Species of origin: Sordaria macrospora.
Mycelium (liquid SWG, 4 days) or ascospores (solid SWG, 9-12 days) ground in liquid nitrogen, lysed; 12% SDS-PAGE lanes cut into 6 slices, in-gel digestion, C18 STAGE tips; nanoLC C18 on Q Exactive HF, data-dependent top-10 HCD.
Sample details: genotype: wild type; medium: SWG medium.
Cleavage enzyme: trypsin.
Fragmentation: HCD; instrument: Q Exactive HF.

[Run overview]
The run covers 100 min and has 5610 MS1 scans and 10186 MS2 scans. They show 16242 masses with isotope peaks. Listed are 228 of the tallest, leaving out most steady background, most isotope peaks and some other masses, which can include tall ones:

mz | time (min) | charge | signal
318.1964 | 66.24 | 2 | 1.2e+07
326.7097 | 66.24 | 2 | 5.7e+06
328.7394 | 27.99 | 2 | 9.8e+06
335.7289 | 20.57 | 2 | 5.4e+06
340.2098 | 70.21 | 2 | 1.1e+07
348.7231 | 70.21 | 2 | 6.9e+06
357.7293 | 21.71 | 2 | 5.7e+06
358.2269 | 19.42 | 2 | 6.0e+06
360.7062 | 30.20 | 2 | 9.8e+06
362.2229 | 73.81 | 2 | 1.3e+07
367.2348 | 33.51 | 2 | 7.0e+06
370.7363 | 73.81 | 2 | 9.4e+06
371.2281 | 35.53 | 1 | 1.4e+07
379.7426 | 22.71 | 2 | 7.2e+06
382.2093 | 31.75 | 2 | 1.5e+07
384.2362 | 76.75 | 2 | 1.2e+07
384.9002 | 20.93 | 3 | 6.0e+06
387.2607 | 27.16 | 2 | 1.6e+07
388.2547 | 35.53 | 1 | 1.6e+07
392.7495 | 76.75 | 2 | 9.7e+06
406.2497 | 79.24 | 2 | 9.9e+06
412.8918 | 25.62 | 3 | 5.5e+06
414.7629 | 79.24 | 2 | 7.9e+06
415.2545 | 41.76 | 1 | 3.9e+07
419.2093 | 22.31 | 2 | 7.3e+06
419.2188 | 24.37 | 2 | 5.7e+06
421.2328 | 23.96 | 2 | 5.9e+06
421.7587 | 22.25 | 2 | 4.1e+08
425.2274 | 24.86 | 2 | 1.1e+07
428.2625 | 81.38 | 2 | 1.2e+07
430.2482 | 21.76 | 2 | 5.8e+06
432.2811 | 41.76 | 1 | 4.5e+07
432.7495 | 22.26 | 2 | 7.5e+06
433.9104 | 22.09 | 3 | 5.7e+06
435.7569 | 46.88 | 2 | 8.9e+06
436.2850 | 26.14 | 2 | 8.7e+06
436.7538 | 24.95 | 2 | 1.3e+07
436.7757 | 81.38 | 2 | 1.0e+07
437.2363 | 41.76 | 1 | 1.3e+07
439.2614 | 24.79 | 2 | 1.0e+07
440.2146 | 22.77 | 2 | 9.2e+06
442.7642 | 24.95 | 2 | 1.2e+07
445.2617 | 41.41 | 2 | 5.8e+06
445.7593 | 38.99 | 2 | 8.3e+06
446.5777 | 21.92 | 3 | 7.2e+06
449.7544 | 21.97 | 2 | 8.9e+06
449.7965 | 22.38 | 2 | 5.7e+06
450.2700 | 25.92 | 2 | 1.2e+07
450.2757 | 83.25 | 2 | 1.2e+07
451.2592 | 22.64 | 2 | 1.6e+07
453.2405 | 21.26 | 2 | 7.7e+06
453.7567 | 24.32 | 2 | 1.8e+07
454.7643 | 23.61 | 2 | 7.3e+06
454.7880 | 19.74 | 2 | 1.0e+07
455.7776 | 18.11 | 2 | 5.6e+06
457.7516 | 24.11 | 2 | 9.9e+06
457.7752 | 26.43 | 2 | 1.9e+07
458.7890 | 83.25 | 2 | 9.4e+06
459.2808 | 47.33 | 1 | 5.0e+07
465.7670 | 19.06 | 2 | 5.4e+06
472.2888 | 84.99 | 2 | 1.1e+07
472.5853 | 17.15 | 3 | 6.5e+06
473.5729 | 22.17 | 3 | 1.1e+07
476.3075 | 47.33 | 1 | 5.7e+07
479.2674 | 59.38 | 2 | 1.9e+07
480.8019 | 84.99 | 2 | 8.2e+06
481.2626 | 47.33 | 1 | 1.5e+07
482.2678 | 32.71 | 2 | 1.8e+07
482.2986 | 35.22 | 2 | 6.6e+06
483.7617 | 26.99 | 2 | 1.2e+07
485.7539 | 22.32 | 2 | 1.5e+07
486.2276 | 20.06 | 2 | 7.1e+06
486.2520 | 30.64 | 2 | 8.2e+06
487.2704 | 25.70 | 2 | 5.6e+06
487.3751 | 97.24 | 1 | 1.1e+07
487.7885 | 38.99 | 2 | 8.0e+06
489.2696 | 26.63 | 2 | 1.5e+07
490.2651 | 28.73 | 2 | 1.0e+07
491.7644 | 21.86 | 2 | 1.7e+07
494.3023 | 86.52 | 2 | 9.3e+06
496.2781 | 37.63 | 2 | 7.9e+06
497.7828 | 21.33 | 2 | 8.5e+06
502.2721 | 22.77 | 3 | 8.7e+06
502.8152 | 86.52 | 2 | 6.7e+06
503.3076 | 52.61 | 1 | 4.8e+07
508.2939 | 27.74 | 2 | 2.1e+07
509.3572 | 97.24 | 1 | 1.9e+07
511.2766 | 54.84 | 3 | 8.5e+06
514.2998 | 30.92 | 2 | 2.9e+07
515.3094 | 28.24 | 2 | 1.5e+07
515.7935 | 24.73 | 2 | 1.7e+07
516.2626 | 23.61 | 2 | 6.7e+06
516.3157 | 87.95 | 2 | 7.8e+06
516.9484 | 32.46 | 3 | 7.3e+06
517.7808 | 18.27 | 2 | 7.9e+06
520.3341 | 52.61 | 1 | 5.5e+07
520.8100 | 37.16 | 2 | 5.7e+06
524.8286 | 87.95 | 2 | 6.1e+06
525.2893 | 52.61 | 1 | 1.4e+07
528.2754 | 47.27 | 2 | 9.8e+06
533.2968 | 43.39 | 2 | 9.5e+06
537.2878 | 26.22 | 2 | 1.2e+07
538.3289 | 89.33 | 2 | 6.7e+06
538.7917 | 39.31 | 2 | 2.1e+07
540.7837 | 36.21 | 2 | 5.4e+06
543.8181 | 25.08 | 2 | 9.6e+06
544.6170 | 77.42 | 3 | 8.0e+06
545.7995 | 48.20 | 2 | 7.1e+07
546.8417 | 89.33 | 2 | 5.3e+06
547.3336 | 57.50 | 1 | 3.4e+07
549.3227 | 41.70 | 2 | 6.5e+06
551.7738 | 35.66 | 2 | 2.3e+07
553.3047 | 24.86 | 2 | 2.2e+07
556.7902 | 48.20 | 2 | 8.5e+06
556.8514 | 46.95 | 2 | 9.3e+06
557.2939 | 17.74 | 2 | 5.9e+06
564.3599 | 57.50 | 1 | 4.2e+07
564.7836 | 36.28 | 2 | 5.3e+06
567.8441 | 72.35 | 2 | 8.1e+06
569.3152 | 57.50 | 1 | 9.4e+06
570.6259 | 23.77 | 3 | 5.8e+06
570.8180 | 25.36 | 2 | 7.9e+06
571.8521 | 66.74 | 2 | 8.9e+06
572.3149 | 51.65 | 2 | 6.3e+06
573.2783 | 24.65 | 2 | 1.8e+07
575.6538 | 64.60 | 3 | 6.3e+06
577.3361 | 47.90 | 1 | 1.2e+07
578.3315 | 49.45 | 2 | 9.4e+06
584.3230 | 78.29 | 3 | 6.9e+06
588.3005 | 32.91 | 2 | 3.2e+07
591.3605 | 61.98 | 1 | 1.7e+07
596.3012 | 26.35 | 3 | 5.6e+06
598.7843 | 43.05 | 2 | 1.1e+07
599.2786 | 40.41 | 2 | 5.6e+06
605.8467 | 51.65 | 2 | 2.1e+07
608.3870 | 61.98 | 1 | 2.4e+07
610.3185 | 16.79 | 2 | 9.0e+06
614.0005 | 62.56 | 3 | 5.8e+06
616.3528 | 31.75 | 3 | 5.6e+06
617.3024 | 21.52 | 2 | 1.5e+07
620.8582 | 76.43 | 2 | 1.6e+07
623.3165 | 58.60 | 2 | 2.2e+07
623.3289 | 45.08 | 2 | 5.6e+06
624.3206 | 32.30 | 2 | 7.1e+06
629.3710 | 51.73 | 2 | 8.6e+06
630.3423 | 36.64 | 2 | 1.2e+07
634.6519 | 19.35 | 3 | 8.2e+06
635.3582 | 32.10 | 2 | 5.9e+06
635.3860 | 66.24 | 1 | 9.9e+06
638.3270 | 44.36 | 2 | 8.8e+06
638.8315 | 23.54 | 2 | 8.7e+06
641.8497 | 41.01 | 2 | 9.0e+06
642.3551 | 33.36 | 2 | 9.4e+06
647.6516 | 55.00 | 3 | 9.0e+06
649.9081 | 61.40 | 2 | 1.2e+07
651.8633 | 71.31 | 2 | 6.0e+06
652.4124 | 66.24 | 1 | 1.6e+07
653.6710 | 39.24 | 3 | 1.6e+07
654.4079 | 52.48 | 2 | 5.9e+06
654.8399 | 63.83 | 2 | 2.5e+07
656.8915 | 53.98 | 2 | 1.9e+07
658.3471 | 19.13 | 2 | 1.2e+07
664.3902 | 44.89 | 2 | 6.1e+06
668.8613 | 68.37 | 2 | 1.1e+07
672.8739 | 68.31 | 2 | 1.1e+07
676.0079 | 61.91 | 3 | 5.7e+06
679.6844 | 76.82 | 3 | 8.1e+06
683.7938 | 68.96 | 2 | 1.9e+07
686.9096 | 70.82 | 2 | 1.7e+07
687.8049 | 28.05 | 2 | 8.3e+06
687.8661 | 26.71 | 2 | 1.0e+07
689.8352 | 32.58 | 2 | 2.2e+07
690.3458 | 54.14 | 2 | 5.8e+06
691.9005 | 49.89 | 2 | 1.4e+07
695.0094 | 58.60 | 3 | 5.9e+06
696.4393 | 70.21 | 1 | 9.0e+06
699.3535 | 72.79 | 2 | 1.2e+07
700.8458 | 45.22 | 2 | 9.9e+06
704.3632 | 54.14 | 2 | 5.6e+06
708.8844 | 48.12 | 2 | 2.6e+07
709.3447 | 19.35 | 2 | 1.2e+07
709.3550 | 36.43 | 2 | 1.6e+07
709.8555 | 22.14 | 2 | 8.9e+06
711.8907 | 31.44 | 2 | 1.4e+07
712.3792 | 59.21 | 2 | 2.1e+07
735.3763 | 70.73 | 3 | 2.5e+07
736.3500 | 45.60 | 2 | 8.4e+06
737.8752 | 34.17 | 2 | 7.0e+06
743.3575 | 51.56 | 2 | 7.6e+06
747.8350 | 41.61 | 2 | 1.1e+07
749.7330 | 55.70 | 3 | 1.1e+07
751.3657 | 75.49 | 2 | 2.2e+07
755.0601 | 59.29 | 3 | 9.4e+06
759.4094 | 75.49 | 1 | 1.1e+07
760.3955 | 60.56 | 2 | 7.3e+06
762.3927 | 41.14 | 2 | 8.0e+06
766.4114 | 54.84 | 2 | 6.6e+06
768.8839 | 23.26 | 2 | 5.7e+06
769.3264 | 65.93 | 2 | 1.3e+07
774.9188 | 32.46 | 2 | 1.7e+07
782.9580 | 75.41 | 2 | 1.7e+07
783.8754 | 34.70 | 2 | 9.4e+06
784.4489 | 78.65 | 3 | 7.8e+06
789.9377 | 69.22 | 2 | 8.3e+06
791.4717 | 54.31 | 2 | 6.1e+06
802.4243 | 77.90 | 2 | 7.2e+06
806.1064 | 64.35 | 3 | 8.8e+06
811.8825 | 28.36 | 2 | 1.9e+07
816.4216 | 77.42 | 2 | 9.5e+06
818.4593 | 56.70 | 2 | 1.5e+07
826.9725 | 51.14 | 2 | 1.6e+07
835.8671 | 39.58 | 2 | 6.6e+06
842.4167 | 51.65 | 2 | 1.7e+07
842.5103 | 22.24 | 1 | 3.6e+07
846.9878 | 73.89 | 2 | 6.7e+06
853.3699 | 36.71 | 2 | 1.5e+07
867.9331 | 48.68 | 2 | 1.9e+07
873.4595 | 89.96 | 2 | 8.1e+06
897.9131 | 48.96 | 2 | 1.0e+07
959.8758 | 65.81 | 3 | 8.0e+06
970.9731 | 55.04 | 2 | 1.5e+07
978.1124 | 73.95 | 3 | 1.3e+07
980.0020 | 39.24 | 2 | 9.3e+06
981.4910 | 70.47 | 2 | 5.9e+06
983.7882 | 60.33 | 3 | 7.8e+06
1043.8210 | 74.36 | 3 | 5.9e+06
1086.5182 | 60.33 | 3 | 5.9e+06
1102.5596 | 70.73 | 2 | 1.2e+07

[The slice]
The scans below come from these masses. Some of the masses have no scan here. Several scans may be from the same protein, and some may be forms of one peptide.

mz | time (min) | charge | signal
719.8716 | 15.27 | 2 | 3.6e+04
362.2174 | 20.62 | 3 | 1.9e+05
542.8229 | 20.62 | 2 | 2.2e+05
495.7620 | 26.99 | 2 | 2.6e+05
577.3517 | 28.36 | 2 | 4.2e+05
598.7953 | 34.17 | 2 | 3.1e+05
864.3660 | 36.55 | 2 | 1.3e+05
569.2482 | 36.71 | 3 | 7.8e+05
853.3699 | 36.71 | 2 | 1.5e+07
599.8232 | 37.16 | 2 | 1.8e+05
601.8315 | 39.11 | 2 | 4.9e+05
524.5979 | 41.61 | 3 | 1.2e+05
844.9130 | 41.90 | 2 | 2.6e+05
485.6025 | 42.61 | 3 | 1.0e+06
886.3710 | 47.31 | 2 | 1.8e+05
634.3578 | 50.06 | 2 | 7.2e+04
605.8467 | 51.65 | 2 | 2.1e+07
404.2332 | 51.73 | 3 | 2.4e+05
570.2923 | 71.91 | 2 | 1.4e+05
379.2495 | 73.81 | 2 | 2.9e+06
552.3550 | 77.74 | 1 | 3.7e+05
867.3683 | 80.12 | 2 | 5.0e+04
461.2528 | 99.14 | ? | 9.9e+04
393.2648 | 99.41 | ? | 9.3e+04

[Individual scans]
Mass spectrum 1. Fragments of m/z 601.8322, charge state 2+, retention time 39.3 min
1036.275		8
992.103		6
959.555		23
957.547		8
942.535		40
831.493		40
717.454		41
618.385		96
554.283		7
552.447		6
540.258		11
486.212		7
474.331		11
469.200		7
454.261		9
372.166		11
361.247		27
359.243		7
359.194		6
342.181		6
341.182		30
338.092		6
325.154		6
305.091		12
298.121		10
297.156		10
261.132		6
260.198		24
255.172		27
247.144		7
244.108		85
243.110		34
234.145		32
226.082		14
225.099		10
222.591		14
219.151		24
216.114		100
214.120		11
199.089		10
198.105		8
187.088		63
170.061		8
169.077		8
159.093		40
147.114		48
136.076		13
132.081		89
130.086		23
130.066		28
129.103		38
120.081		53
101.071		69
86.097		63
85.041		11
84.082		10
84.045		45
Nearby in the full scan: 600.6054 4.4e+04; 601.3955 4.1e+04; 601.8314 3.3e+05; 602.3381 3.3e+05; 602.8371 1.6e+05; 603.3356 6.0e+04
Peak assignments: 147.114 is y1 +K; 260.198 is y2 +I; 361.247 is y3 +T; 474.331 is y4 +L; 618.385 is y6 +GS; 717.454 is y7 +V; 831.493 is y8 +N; 959.555 is y9 +Q; 244.108 is b2 +GW; 372.166 is b3 +Q; 486.212 is b4 +N; 129.103 is y1-18; 130.086 is y1-17; 942.535 is y9-17; 216.114 is a2; 214.120 is internal NV; 243.110 is internal QN; 342.181 is internal QNV; 359.194 is internal GSLT; 84.045 is imm. Q-17; 84.082 is imm. K-17; 86.097 is imm. L/I; 101.071 is imm. Q; 159.093 is imm. W
Assignment: GWQNVGSLTIK
ID confidence: almost certain, 99%
Protein: Ribosomal protein (SMACR_06705, A0A8S8ZX73)

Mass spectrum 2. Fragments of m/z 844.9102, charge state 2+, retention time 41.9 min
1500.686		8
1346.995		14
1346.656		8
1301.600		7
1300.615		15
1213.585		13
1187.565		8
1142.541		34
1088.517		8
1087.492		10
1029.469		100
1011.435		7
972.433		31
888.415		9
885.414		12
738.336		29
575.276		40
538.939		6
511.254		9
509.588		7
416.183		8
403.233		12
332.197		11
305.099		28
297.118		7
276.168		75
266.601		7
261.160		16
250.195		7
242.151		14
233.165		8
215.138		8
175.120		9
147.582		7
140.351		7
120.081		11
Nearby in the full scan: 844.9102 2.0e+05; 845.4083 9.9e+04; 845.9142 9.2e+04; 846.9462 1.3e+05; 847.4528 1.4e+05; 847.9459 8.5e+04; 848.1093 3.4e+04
Peak assignments: 175.120 is y1 +R; 276.168 is y2 +T; 575.276 is y5 +PSD; 738.336 is y6 +Y; 885.414 is y7 +F; 972.433 is y8 +S; 1029.469 is y9 +G; 1142.541 is y10 +L; 1213.585 is y11 +A; 1300.615 is y12 +S; 215.138 is b2 +LT; 1011.435 is y9-18; 242.151 is internal ALG; 120.081 is imm. F
Assignment: LTSSSALGSFYPSDTR
ID confidence: almost certain, 99%
Protein: Stress-response A/B barrel domain-containing protein (SMACR_08946, A0A8S8ZPV9)

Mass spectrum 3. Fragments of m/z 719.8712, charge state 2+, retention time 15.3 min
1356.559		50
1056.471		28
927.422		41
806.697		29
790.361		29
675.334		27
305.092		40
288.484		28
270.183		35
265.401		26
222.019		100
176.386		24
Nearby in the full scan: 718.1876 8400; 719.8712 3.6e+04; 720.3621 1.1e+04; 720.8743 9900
Peak assignments: 675.334 is y6; 790.361 is y7 +D; 927.422 is y8 +H; 1056.471 is y9 +E; 270.183 is b3 +IGV
Assignment: IGVLEHDEEKGGR
ID confidence: highly likely, 90%
Protein: 40S ribosomal protein S19 (SMACR_02105, A0A8S8ZGC6)

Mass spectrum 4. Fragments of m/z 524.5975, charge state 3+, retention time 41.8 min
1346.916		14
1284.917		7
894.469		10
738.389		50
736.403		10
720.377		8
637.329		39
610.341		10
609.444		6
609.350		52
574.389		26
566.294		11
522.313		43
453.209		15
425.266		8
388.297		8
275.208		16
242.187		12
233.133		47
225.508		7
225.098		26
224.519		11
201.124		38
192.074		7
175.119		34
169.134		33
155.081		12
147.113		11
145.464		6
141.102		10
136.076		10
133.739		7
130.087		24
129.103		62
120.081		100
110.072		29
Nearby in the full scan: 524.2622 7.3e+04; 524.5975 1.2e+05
Peak assignments: -
Assignment: no reliable match

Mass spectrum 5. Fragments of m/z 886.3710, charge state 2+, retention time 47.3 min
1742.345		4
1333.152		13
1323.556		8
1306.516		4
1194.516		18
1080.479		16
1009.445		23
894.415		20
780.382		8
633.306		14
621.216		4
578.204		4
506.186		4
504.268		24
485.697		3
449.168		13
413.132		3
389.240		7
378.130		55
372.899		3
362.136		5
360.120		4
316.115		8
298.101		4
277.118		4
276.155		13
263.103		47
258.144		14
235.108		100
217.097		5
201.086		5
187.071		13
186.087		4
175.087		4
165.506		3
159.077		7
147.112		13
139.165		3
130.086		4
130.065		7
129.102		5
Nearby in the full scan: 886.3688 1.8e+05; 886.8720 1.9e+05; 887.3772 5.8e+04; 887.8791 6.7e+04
Peak assignments: 147.112 is y1 +K; 276.155 is y2 +E; 389.240 is y3 +I; 504.268 is y4 +D; 633.306 is y5 +E; 780.382 is y6 +F; 894.415 is y7 +N; 1009.445 is y8 +D; 1080.479 is y9 +A; 1194.516 is y10 +N; 1323.556 is y11 +E; 263.103 is b2 +DF; 378.130 is b3 +D; 449.168 is b4 +A; 578.204 is b5 +E; 129.102 is y1-18; 130.086 is y1-17; 258.144 is y2-18; 360.120 is b3-18; 235.108 is a2; 159.077 is internal DA-28; 186.087 is internal NA; 187.071 is internal DA; 201.086 is internal AE; 277.118 is internal FE; 298.101 is internal DAE-18; 316.115 is internal DAE; 506.186 is internal DNFE
Assignment: DFDAENADNFEDIEK
ID confidence: almost certain, 99%
Protein: Protein PBDC1 homolog (SMACR_08614, A0A8S8ZHK7)

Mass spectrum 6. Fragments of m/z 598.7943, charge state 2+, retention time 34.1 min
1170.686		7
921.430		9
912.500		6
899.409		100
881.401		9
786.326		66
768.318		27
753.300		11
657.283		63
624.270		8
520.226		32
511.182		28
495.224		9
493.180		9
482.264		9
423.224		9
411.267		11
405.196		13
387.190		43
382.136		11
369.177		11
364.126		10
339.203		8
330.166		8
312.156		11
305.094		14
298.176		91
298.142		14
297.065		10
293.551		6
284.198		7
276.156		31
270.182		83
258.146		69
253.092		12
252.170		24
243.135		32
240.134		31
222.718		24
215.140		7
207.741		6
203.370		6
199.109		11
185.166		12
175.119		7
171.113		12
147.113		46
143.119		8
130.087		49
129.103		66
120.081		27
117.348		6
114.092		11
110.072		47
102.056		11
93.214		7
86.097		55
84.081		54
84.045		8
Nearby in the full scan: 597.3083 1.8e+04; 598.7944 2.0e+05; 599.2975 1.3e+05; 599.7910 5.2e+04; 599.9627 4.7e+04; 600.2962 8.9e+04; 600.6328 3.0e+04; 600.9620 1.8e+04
Peak assignments: 147.113 is y1 +K; 276.156 is y2 +E; 405.196 is y3 +E; 520.226 is y4 +D; 657.283 is y5 +H; 786.326 is y6 +E; 899.409 is y7 +L; 199.109 is b2 +(fo)-IG; 298.176 is b3 +V; 921.430 is b8; 129.103 is y1-18; 130.087 is y1-17; 258.146 is y2-18; 387.190 is y3-18; 768.318 is y6-18; 881.401 is y7-18; 114.092 is a1; 171.113 is a2; 270.182 is a3; 215.140 is internal LE-28; 243.135 is internal LE; 253.092 is internal HD; 364.126 is internal EHD-18; 382.136 is internal EHD; 511.182 is internal EHDE; 84.045 is imm. E-18; 84.081 is imm. K-17; 86.097 is imm. L/I; 102.056 is imm. E; 110.072 is imm. H
Assignment: (fo)-IGVLEHDEEK
ID confidence: highly likely, 90%
Protein: 40S ribosomal protein S19 (SMACR_02105, A0A8S8ZGC6)

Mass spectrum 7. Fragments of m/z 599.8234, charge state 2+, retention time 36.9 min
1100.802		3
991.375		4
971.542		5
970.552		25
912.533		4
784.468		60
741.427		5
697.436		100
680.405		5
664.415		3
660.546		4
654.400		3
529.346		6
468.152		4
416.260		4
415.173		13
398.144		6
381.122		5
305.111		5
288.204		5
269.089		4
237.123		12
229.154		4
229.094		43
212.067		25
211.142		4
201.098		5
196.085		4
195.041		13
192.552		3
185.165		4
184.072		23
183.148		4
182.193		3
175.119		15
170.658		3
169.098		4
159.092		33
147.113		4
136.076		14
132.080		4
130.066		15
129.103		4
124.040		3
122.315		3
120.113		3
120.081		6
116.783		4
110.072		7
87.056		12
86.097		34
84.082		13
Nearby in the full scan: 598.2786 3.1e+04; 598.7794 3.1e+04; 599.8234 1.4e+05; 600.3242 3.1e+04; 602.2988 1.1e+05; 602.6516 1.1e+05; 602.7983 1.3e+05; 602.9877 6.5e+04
Peak assignments: 175.119 is y1 +R; 288.204 is y2 +I; 416.260 is y3 +Q; 529.346 is y4 +L; 697.436 is y6 +PA; 784.468 is y7 +S; 970.552 is y8 +W; 229.094 is b2 +NN; 415.173 is b3 +W; 680.405 is y6-17; 212.067 is b2-17; 398.144 is b3-17; 87.056 is a1; 201.098 is a2; 169.098 is internal PA; 86.097 is imm. L/I; 159.092 is imm. W
Assignment: NNWSPALQIR
ID confidence: almost certain, 99%
Protein: E2 ubiquitin-conjugating enzyme (SMACR_05013, A0A8S9A2P7)

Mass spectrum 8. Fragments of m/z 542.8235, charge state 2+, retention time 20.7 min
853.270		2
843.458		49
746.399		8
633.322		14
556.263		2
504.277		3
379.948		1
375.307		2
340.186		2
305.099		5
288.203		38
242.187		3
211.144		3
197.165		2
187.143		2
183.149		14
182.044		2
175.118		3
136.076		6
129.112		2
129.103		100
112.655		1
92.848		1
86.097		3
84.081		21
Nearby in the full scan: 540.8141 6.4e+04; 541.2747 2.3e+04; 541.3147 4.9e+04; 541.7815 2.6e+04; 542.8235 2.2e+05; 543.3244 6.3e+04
Peak assignments: 175.118 is y1 +R; 288.203 is y2 +L; 504.277 is y4 +TD; 633.322 is y5 +E; 746.399 is y6 +L; 843.458 is y7 +P; 242.187 is b2 +LK; 183.149 is internal PL-28; 211.144 is internal PL; 340.186 is internal PLE; 556.263 is internal PLETD; 84.081 is imm. K-17; 86.097 is imm. L/I
Assignment: LKPLETDLR
ID confidence: almost certain, 99%
Protein: GOLD domain-containing protein (SMACR_04031, A0A8S8ZSP5)

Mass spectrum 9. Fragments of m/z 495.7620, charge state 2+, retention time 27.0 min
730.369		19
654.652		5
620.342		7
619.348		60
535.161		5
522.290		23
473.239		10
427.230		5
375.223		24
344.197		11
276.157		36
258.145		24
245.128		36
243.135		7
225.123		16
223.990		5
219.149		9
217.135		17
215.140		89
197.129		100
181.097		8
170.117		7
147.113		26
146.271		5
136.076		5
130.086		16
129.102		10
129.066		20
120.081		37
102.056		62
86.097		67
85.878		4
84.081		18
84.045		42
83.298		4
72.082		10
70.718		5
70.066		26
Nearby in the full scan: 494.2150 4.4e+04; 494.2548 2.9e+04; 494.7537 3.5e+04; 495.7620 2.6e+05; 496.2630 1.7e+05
Peak assignments: 147.113 is y1 +K; 276.157 is y2 +E; 375.223 is y3 +V; 522.290 is y4 +F; 619.348 is y5 +P; 243.135 is b2 +EI; 129.102 is y1-18; 130.086 is y1-17; 258.145 is y2-18; 730.369 is y6-18; 225.123 is b2-18; 102.056 is a1; 215.140 is a2; 217.135 is internal PF-28; 245.128 is internal PF; 344.197 is internal PFV; 473.239 is internal EPFV; 70.066 is imm. P; 72.082 is imm. V; 84.045 is imm. E-18; 84.081 is imm. K-17; 86.097 is imm. L/I; 120.081 is imm. F
Assignment: EIEPFVEK
ID confidence: almost certain, 99%
Protein: Stress-response A/B barrel domain-containing protein (SMACR_08946, A0A8S8ZPV9)

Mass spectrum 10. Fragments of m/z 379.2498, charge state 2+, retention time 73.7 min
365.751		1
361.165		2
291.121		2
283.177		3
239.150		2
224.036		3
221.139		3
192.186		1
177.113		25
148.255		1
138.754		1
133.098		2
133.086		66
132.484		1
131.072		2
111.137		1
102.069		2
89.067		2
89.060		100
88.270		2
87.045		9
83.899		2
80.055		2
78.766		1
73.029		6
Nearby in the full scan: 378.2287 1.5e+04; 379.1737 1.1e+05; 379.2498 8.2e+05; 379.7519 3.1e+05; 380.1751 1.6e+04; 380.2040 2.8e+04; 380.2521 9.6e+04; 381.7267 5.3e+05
Peak assignments: -
Assignment: unknown

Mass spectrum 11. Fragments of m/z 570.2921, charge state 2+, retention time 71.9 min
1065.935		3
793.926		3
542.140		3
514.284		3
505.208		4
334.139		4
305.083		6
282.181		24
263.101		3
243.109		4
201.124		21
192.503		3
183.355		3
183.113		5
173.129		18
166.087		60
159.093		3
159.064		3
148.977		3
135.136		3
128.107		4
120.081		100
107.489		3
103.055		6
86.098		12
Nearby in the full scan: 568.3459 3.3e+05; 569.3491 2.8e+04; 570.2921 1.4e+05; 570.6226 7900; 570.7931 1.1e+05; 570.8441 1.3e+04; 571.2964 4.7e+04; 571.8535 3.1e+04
Peak assignments: 166.087 is y1 +F; 201.124 is b2 +VT; 514.284 is b5 +VVD; 183.113 is b2-18; 282.181 is b3-18; 173.129 is a2; 243.109 is internal ANG; 263.101 is internal DF; 334.139 is internal DFA; 120.081 is imm. F
Assignment: VTVVDFANGAF
ID confidence: more likely than not, 65%
Protein: Stress-response A/B barrel domain-containing protein (SMACR_08946, A0A8S8ZPV9), if the peptide is right

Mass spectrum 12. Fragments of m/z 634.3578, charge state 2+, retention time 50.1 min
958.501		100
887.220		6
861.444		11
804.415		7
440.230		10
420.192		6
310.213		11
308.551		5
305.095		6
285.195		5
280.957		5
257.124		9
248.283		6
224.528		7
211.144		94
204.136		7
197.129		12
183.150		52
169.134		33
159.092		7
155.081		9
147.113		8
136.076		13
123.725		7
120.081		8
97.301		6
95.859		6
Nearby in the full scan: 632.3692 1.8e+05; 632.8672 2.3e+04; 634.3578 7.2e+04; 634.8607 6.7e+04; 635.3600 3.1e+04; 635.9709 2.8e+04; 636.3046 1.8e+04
Peak assignments: 147.113 is y1 +K; 804.415 is y6; 861.444 is y7 +G; 958.501 is y8 +P; 211.144 is b2 +LP; 310.213 is b3 +V; 183.150 is a2; 155.081 is internal PG; 169.134 is internal PV-28; 197.129 is internal PV; 440.230 is internal VPGW; 159.092 is imm. W
Assignment: LPVPGWVD(cam)TVK
ID confidence: more likely than not, 65%
Protein: 40S ribosomal protein S19 (SMACR_02105, A0A8S8ZGC6), if the peptide is right

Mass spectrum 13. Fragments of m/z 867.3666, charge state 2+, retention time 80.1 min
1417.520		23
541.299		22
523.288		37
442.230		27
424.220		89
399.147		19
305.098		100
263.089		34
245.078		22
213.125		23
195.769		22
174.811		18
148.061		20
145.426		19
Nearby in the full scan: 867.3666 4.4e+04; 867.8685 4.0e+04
Peak assignments: 148.061 is y1 +E; 263.089 is y2 +D; 213.125 is b2 +(fo)-IA; 442.230 is b4 +QT; 541.299 is b5 +V; 245.078 is y2-18; 424.220 is b4-18; 523.288 is b5-18
Assignment: (fo)-IAQTVIEADEEEDDE
ID confidence: about even, 40%
Protein: 40S ribosomal protein S19 (SMACR_02105, A0A8S8ZGC6), if the peptide is right

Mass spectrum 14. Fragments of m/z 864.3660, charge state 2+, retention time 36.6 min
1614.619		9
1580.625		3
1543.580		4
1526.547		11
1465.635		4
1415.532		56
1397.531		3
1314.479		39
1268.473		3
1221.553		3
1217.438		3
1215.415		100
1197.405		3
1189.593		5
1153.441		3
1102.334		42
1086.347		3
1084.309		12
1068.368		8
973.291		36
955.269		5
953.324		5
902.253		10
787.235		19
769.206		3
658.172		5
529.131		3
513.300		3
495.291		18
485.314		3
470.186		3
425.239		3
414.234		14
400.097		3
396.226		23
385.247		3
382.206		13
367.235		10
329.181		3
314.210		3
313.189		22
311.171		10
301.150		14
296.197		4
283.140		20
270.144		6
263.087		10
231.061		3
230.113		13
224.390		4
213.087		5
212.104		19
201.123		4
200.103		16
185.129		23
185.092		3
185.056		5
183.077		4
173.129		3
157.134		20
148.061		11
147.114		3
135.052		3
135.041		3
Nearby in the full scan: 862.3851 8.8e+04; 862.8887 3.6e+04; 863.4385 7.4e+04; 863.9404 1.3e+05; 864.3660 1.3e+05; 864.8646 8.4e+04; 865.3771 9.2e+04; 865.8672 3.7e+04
Peak assignments: 148.061 is y1 +E; 263.087 is y2 +D; 400.097 is y3 +D(na); 529.131 is y4 +E; 658.172 is y5 +E; 787.235 is y6 +E; 902.253 is y7 +D; 973.291 is y8 +A; 1102.334 is y9 +E; 1215.415 is y10 +I; 1314.479 is y11 +V; 1415.532 is y12 +T; 1543.580 is y13 +Q; 1614.619 is y14 +A; 185.129 is b2 +IA; 313.189 is b3 +Q; 414.234 is b4 +T; 513.300 is b5 +V; 1465.635 is b13; 769.206 is y6-18; 955.269 is y8-18; 1084.309 is y9-18; 1197.405 is y10-18; 1397.531 is y12-18; 1526.547 is y13-17; 396.226 is b4-18; 495.291 is b5-18; 157.134 is a2; 173.129 is internal TV-28; 200.103 is internal AQ; 201.123 is internal TV; 212.104 is internal QT-18; 230.113 is internal QT; 283.140 is internal AQT-18; 296.197 is internal TVI-18; 301.150 is internal AQT; 311.171 is internal QTV-18; 314.210 is internal TVI; 329.181 is internal QTV
Assignment: IAQTVIEADEEEDDE plus a sodium ion in place of a proton (+21.982 Da), site not determined
ID confidence: highly likely, 90%
Protein: 40S ribosomal protein S19 (SMACR_02105, A0A8S8ZGC6)

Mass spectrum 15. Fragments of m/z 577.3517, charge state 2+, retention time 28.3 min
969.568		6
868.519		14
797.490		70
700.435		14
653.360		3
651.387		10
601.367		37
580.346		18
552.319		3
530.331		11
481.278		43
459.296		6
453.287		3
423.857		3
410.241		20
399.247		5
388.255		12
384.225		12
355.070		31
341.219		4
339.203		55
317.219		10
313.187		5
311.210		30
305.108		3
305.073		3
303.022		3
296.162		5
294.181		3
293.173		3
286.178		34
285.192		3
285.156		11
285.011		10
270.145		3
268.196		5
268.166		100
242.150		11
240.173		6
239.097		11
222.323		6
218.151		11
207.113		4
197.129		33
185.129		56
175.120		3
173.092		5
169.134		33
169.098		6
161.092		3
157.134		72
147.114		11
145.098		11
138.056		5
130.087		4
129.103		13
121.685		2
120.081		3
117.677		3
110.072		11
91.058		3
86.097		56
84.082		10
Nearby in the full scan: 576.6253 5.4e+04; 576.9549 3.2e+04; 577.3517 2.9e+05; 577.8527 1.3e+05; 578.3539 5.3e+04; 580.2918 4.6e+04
Peak assignments: 147.114 is y1 +K; 218.151 is y2 +A; 317.219 is y3 +V; 388.255 is y4 +A; 459.296 is y5 +A; 530.331 is y6 +A; 601.367 is y7 +A; 700.435 is y8 +V; 797.490 is y9 +P; 399.247 is y9^2+; 868.519 is y10 +A; 969.568 is y11 +T; 185.129 is b2 +AL; 286.178 is b3 +T; 129.103 is y1-18; 130.087 is y1-17; 268.166 is b3-18; 339.203 is b4-18; 157.134 is a2; 145.098 is internal TA-28; 169.098 is internal AP; 169.134 is internal PV-28; 173.092 is internal TA; 197.129 is internal PV; 242.150 is internal VAA; 270.145 is internal TAP; 285.156 is internal AAAA; 313.187 is internal VAAA; 410.241 is internal PVAAA; 481.278 is internal PVAAAA; 84.082 is imm. K-17; 86.097 is imm. L/I
Assignment: ALTAPVAAAAVAK
ID confidence: almost certain, 99%
Protein: Mitochondrial pyruvate carrier (SMACR_04560, A0A8S8ZMF0)

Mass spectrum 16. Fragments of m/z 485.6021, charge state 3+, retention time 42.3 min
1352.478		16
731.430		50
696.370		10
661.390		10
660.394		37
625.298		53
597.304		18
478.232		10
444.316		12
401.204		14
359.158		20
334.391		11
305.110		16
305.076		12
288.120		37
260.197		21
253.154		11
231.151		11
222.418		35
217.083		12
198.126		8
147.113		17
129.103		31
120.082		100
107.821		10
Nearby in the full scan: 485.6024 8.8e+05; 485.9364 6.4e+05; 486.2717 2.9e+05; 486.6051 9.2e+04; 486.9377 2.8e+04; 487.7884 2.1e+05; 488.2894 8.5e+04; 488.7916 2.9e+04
Peak assignments: 147.113 is y1 +K; 260.197 is y2 +I; 444.316 is y4 +AL; 660.394 is y6 +SE; 731.430 is y7 +A; 478.232 is b4; 625.298 is b5 +F; 129.103 is y1-18; 597.304 is a5; 217.083 is internal SE; 288.120 is internal ASE; 359.158 is internal ASEA; 401.204 is internal SEAL; 120.082 is imm. F
Assignment: KYDAFVASEALIK
ID confidence: almost certain, 99%
Protein: Ribosomal protein (SMACR_06705, A0A8S8ZX73)

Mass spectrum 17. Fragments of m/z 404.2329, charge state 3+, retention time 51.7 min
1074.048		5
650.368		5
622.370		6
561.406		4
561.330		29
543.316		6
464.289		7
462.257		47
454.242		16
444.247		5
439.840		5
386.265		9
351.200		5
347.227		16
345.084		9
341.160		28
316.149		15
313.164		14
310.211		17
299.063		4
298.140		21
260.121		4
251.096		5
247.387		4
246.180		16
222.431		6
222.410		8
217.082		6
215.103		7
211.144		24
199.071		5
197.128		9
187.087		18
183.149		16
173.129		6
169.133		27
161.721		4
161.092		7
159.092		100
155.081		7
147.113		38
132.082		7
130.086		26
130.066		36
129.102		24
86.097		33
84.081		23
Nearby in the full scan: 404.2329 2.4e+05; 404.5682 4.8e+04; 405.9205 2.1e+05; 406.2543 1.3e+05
Peak assignments: 147.113 is y1 +K; 246.180 is y2 +V; 347.227 is y3 +T; 462.257 is y4 +D; 561.330 is y5 +V; 211.144 is b2 +LP; 310.211 is b3 +V; 464.289 is b5 +PG; 650.368 is b6 +W; 129.102 is y1-18; 130.086 is y1-17; 444.247 is y4-18; 543.316 is y5-18; 183.149 is a2; 622.370 is a6; 155.081 is internal PG; 169.133 is internal PV-28; 197.128 is internal PV; 199.071 is internal DT-18; 215.103 is internal VD; 217.082 is internal DT; 298.140 is internal VDT-18; 316.149 is internal VDT; 341.160 is internal PGW; 84.081 is imm. K-17; 86.097 is imm. L/I; 159.092 is imm. W
Assignment: LPVPGWVDTVK
ID confidence: almost certain, 99%
Protein: 40S ribosomal protein S19 (SMACR_02105, A0A8S8ZGC6)

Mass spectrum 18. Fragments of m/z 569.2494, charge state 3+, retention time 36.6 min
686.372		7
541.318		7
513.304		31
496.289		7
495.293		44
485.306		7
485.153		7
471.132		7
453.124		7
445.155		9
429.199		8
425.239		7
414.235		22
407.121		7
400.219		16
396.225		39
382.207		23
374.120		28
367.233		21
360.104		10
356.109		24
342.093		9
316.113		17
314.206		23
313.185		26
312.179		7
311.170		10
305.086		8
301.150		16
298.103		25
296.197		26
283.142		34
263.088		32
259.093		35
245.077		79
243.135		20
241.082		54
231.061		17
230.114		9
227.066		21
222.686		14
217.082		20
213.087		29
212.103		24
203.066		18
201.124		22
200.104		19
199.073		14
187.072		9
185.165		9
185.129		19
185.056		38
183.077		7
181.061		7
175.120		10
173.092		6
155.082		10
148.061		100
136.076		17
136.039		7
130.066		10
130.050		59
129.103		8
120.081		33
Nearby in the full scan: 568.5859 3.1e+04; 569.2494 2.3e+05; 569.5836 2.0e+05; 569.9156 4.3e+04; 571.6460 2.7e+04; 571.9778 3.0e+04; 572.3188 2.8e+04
Compared with scan 14, the neutral mass is about 21.99 Da lighter. Shared peaks include that scan's b2, b3, b4, b5, y1 and y2.
Peak assignments: 148.061 is y1 +E; 263.088 is y2 +D; 185.129 is b2 +IA; 313.185 is b3 +Q; 414.235 is b4 +T; 513.304 is b5 +V; 130.050 is y1-18; 245.077 is y2-18; 360.104 is y3-18; 396.225 is b4-18; 495.293 is b5-18; 485.306 is a5; 283.142 is internal AQT-18; 296.197 is internal TVI-18; 298.103 is internal EAD-18; 301.150 is internal AQT; 314.206 is internal TVI; 316.113 is internal EAD; 356.109 is internal DEE-18; 374.120 is internal DEE; 400.219 is internal AQTV; 429.199 is internal IEAD; 445.155 is internal EADE
Assignment: IAQTVIEADEEEDDE
ID confidence: highly likely, 90%
Protein: 40S ribosomal protein S19 (SMACR_02105, A0A8S8ZGC6)

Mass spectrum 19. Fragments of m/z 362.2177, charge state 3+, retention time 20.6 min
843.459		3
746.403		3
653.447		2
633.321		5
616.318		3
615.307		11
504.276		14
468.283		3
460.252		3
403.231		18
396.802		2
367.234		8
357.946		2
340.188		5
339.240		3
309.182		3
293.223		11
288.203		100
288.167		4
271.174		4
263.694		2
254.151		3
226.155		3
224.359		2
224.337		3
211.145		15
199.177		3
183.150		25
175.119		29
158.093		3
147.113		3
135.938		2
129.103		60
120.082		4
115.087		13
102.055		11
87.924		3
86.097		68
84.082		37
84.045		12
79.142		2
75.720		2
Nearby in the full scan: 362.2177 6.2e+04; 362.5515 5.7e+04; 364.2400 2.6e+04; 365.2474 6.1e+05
Same neutral mass as scan 8, at another charge and at about the same time. The peaks in common include that scan's y1, y2, y4, y5, y6 and y7.
Peak assignments: 175.119 is y1 +R; 288.203 is y2 +L; 403.231 is y3 +D; 504.276 is y4 +T; 633.321 is y5 +E; 746.403 is y6 +L; 843.459 is y7 +P; 339.240 is b3 +LKP; 158.093 is y1-17; 271.174 is y2-17; 615.307 is y5-18; 183.150 is internal PL-28; 211.145 is internal PL; 226.155 is internal KP; 340.188 is internal PLE; 468.283 is internal KPLE; 84.045 is imm. E-18; 84.082 is imm. K-17; 86.097 is imm. L/I; 102.055 is imm. E
Assignment: LKPLETDLR
ID confidence: almost certain, 99%
Protein: GOLD domain-containing protein (SMACR_04031, A0A8S8ZSP5)

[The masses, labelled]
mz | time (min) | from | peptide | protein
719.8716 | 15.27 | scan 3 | IGVLEHDEEKGGR | 40S ribosomal protein S19 (A0A8S8ZGC6)
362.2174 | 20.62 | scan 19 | LKPLETDLR | GOLD domain-containing protein (A0A8S8ZSP5)
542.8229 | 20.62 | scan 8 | LKPLETDLR | GOLD domain-containing protein (A0A8S8ZSP5)
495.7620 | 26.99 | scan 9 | EIEPFVEK | Stress-response A/B barrel domain-containing protein (A0A8S8ZPV9)
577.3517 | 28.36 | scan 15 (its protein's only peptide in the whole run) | ALTAPVAAAAVAK | Mitochondrial pyruvate carrier (A0A8S8ZMF0) (rests on one peptide)
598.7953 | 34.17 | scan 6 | (fo)-IGVLEHDEEK | 40S ribosomal protein S19 (A0A8S8ZGC6)
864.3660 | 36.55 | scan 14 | IAQTVIEADEEEDDE, carrying a sodium ion in place of a proton (+21.982 Da) at an undetermined site | 40S ribosomal protein S19 (A0A8S8ZGC6)
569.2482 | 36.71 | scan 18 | IAQTVIEADEEEDDE | 40S ribosomal protein S19 (A0A8S8ZGC6)
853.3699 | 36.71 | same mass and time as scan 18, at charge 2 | IAQTVIEADEEEDDE | 40S ribosomal protein S19 (A0A8S8ZGC6)
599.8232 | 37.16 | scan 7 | NNWSPALQIR | E2 ubiquitin-conjugating enzyme (A0A8S9A2P7)
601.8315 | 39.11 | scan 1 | GWQNVGSLTIK | Ribosomal protein (A0A8S8ZX73)
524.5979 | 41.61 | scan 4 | unassigned | -
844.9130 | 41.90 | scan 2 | LTSSSALGSFYPSDTR | Stress-response A/B barrel domain-containing protein (A0A8S8ZPV9)
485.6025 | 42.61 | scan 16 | KYDAFVASEALIK | Ribosomal protein (A0A8S8ZX73)
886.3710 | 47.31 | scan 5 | DFDAENADNFEDIEK | Protein PBDC1 homolog (A0A8S8ZHK7)
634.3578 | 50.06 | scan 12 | LPVPGWVD(cam)TVK (uncertain) | 40S ribosomal protein S19 (A0A8S8ZGC6), if the peptide is right
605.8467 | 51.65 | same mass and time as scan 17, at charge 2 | LPVPGWVDTVK | 40S ribosomal protein S19 (A0A8S8ZGC6)
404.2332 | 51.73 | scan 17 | LPVPGWVDTVK | 40S ribosomal protein S19 (A0A8S8ZGC6)
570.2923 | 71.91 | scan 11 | VTVVDFANGAF (uncertain) | Stress-response A/B barrel domain-containing protein (A0A8S8ZPV9), if the peptide is right
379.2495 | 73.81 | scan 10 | probably a PEG-type polymer or detergent, one of a series with steps of C2H4O | -
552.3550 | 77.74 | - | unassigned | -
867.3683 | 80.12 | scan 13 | (fo)-IAQTVIEADEEEDDE (only a guess) | 40S ribosomal protein S19 (A0A8S8ZGC6), if the peptide is right
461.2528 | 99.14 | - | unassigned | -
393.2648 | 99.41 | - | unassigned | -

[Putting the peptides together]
- Scans 1 and 16: 2 peptides of Ribosomal protein (SMACR_06705, A0A8S8ZX73). These scans cover residues 106-118 and 197-207 of its 217 residues.
- Scans 2 and 9: 2 peptides of Stress-response A/B barrel domain-containing protein (SMACR_08946, A0A8S8ZPV9). These scans cover residues 32-47 and 145-152 of its 163 residues. Scan 11 may belong here too.
- Scans 3, 6, 14, 17 and 18: 4 peptides of 40S ribosomal protein S19 (SMACR_02105, A0A8S8ZGC6). These scans cover residues 29-39, 111-123 and 136-150 of its 150 residues. Scans 12 and 13 may belong here too.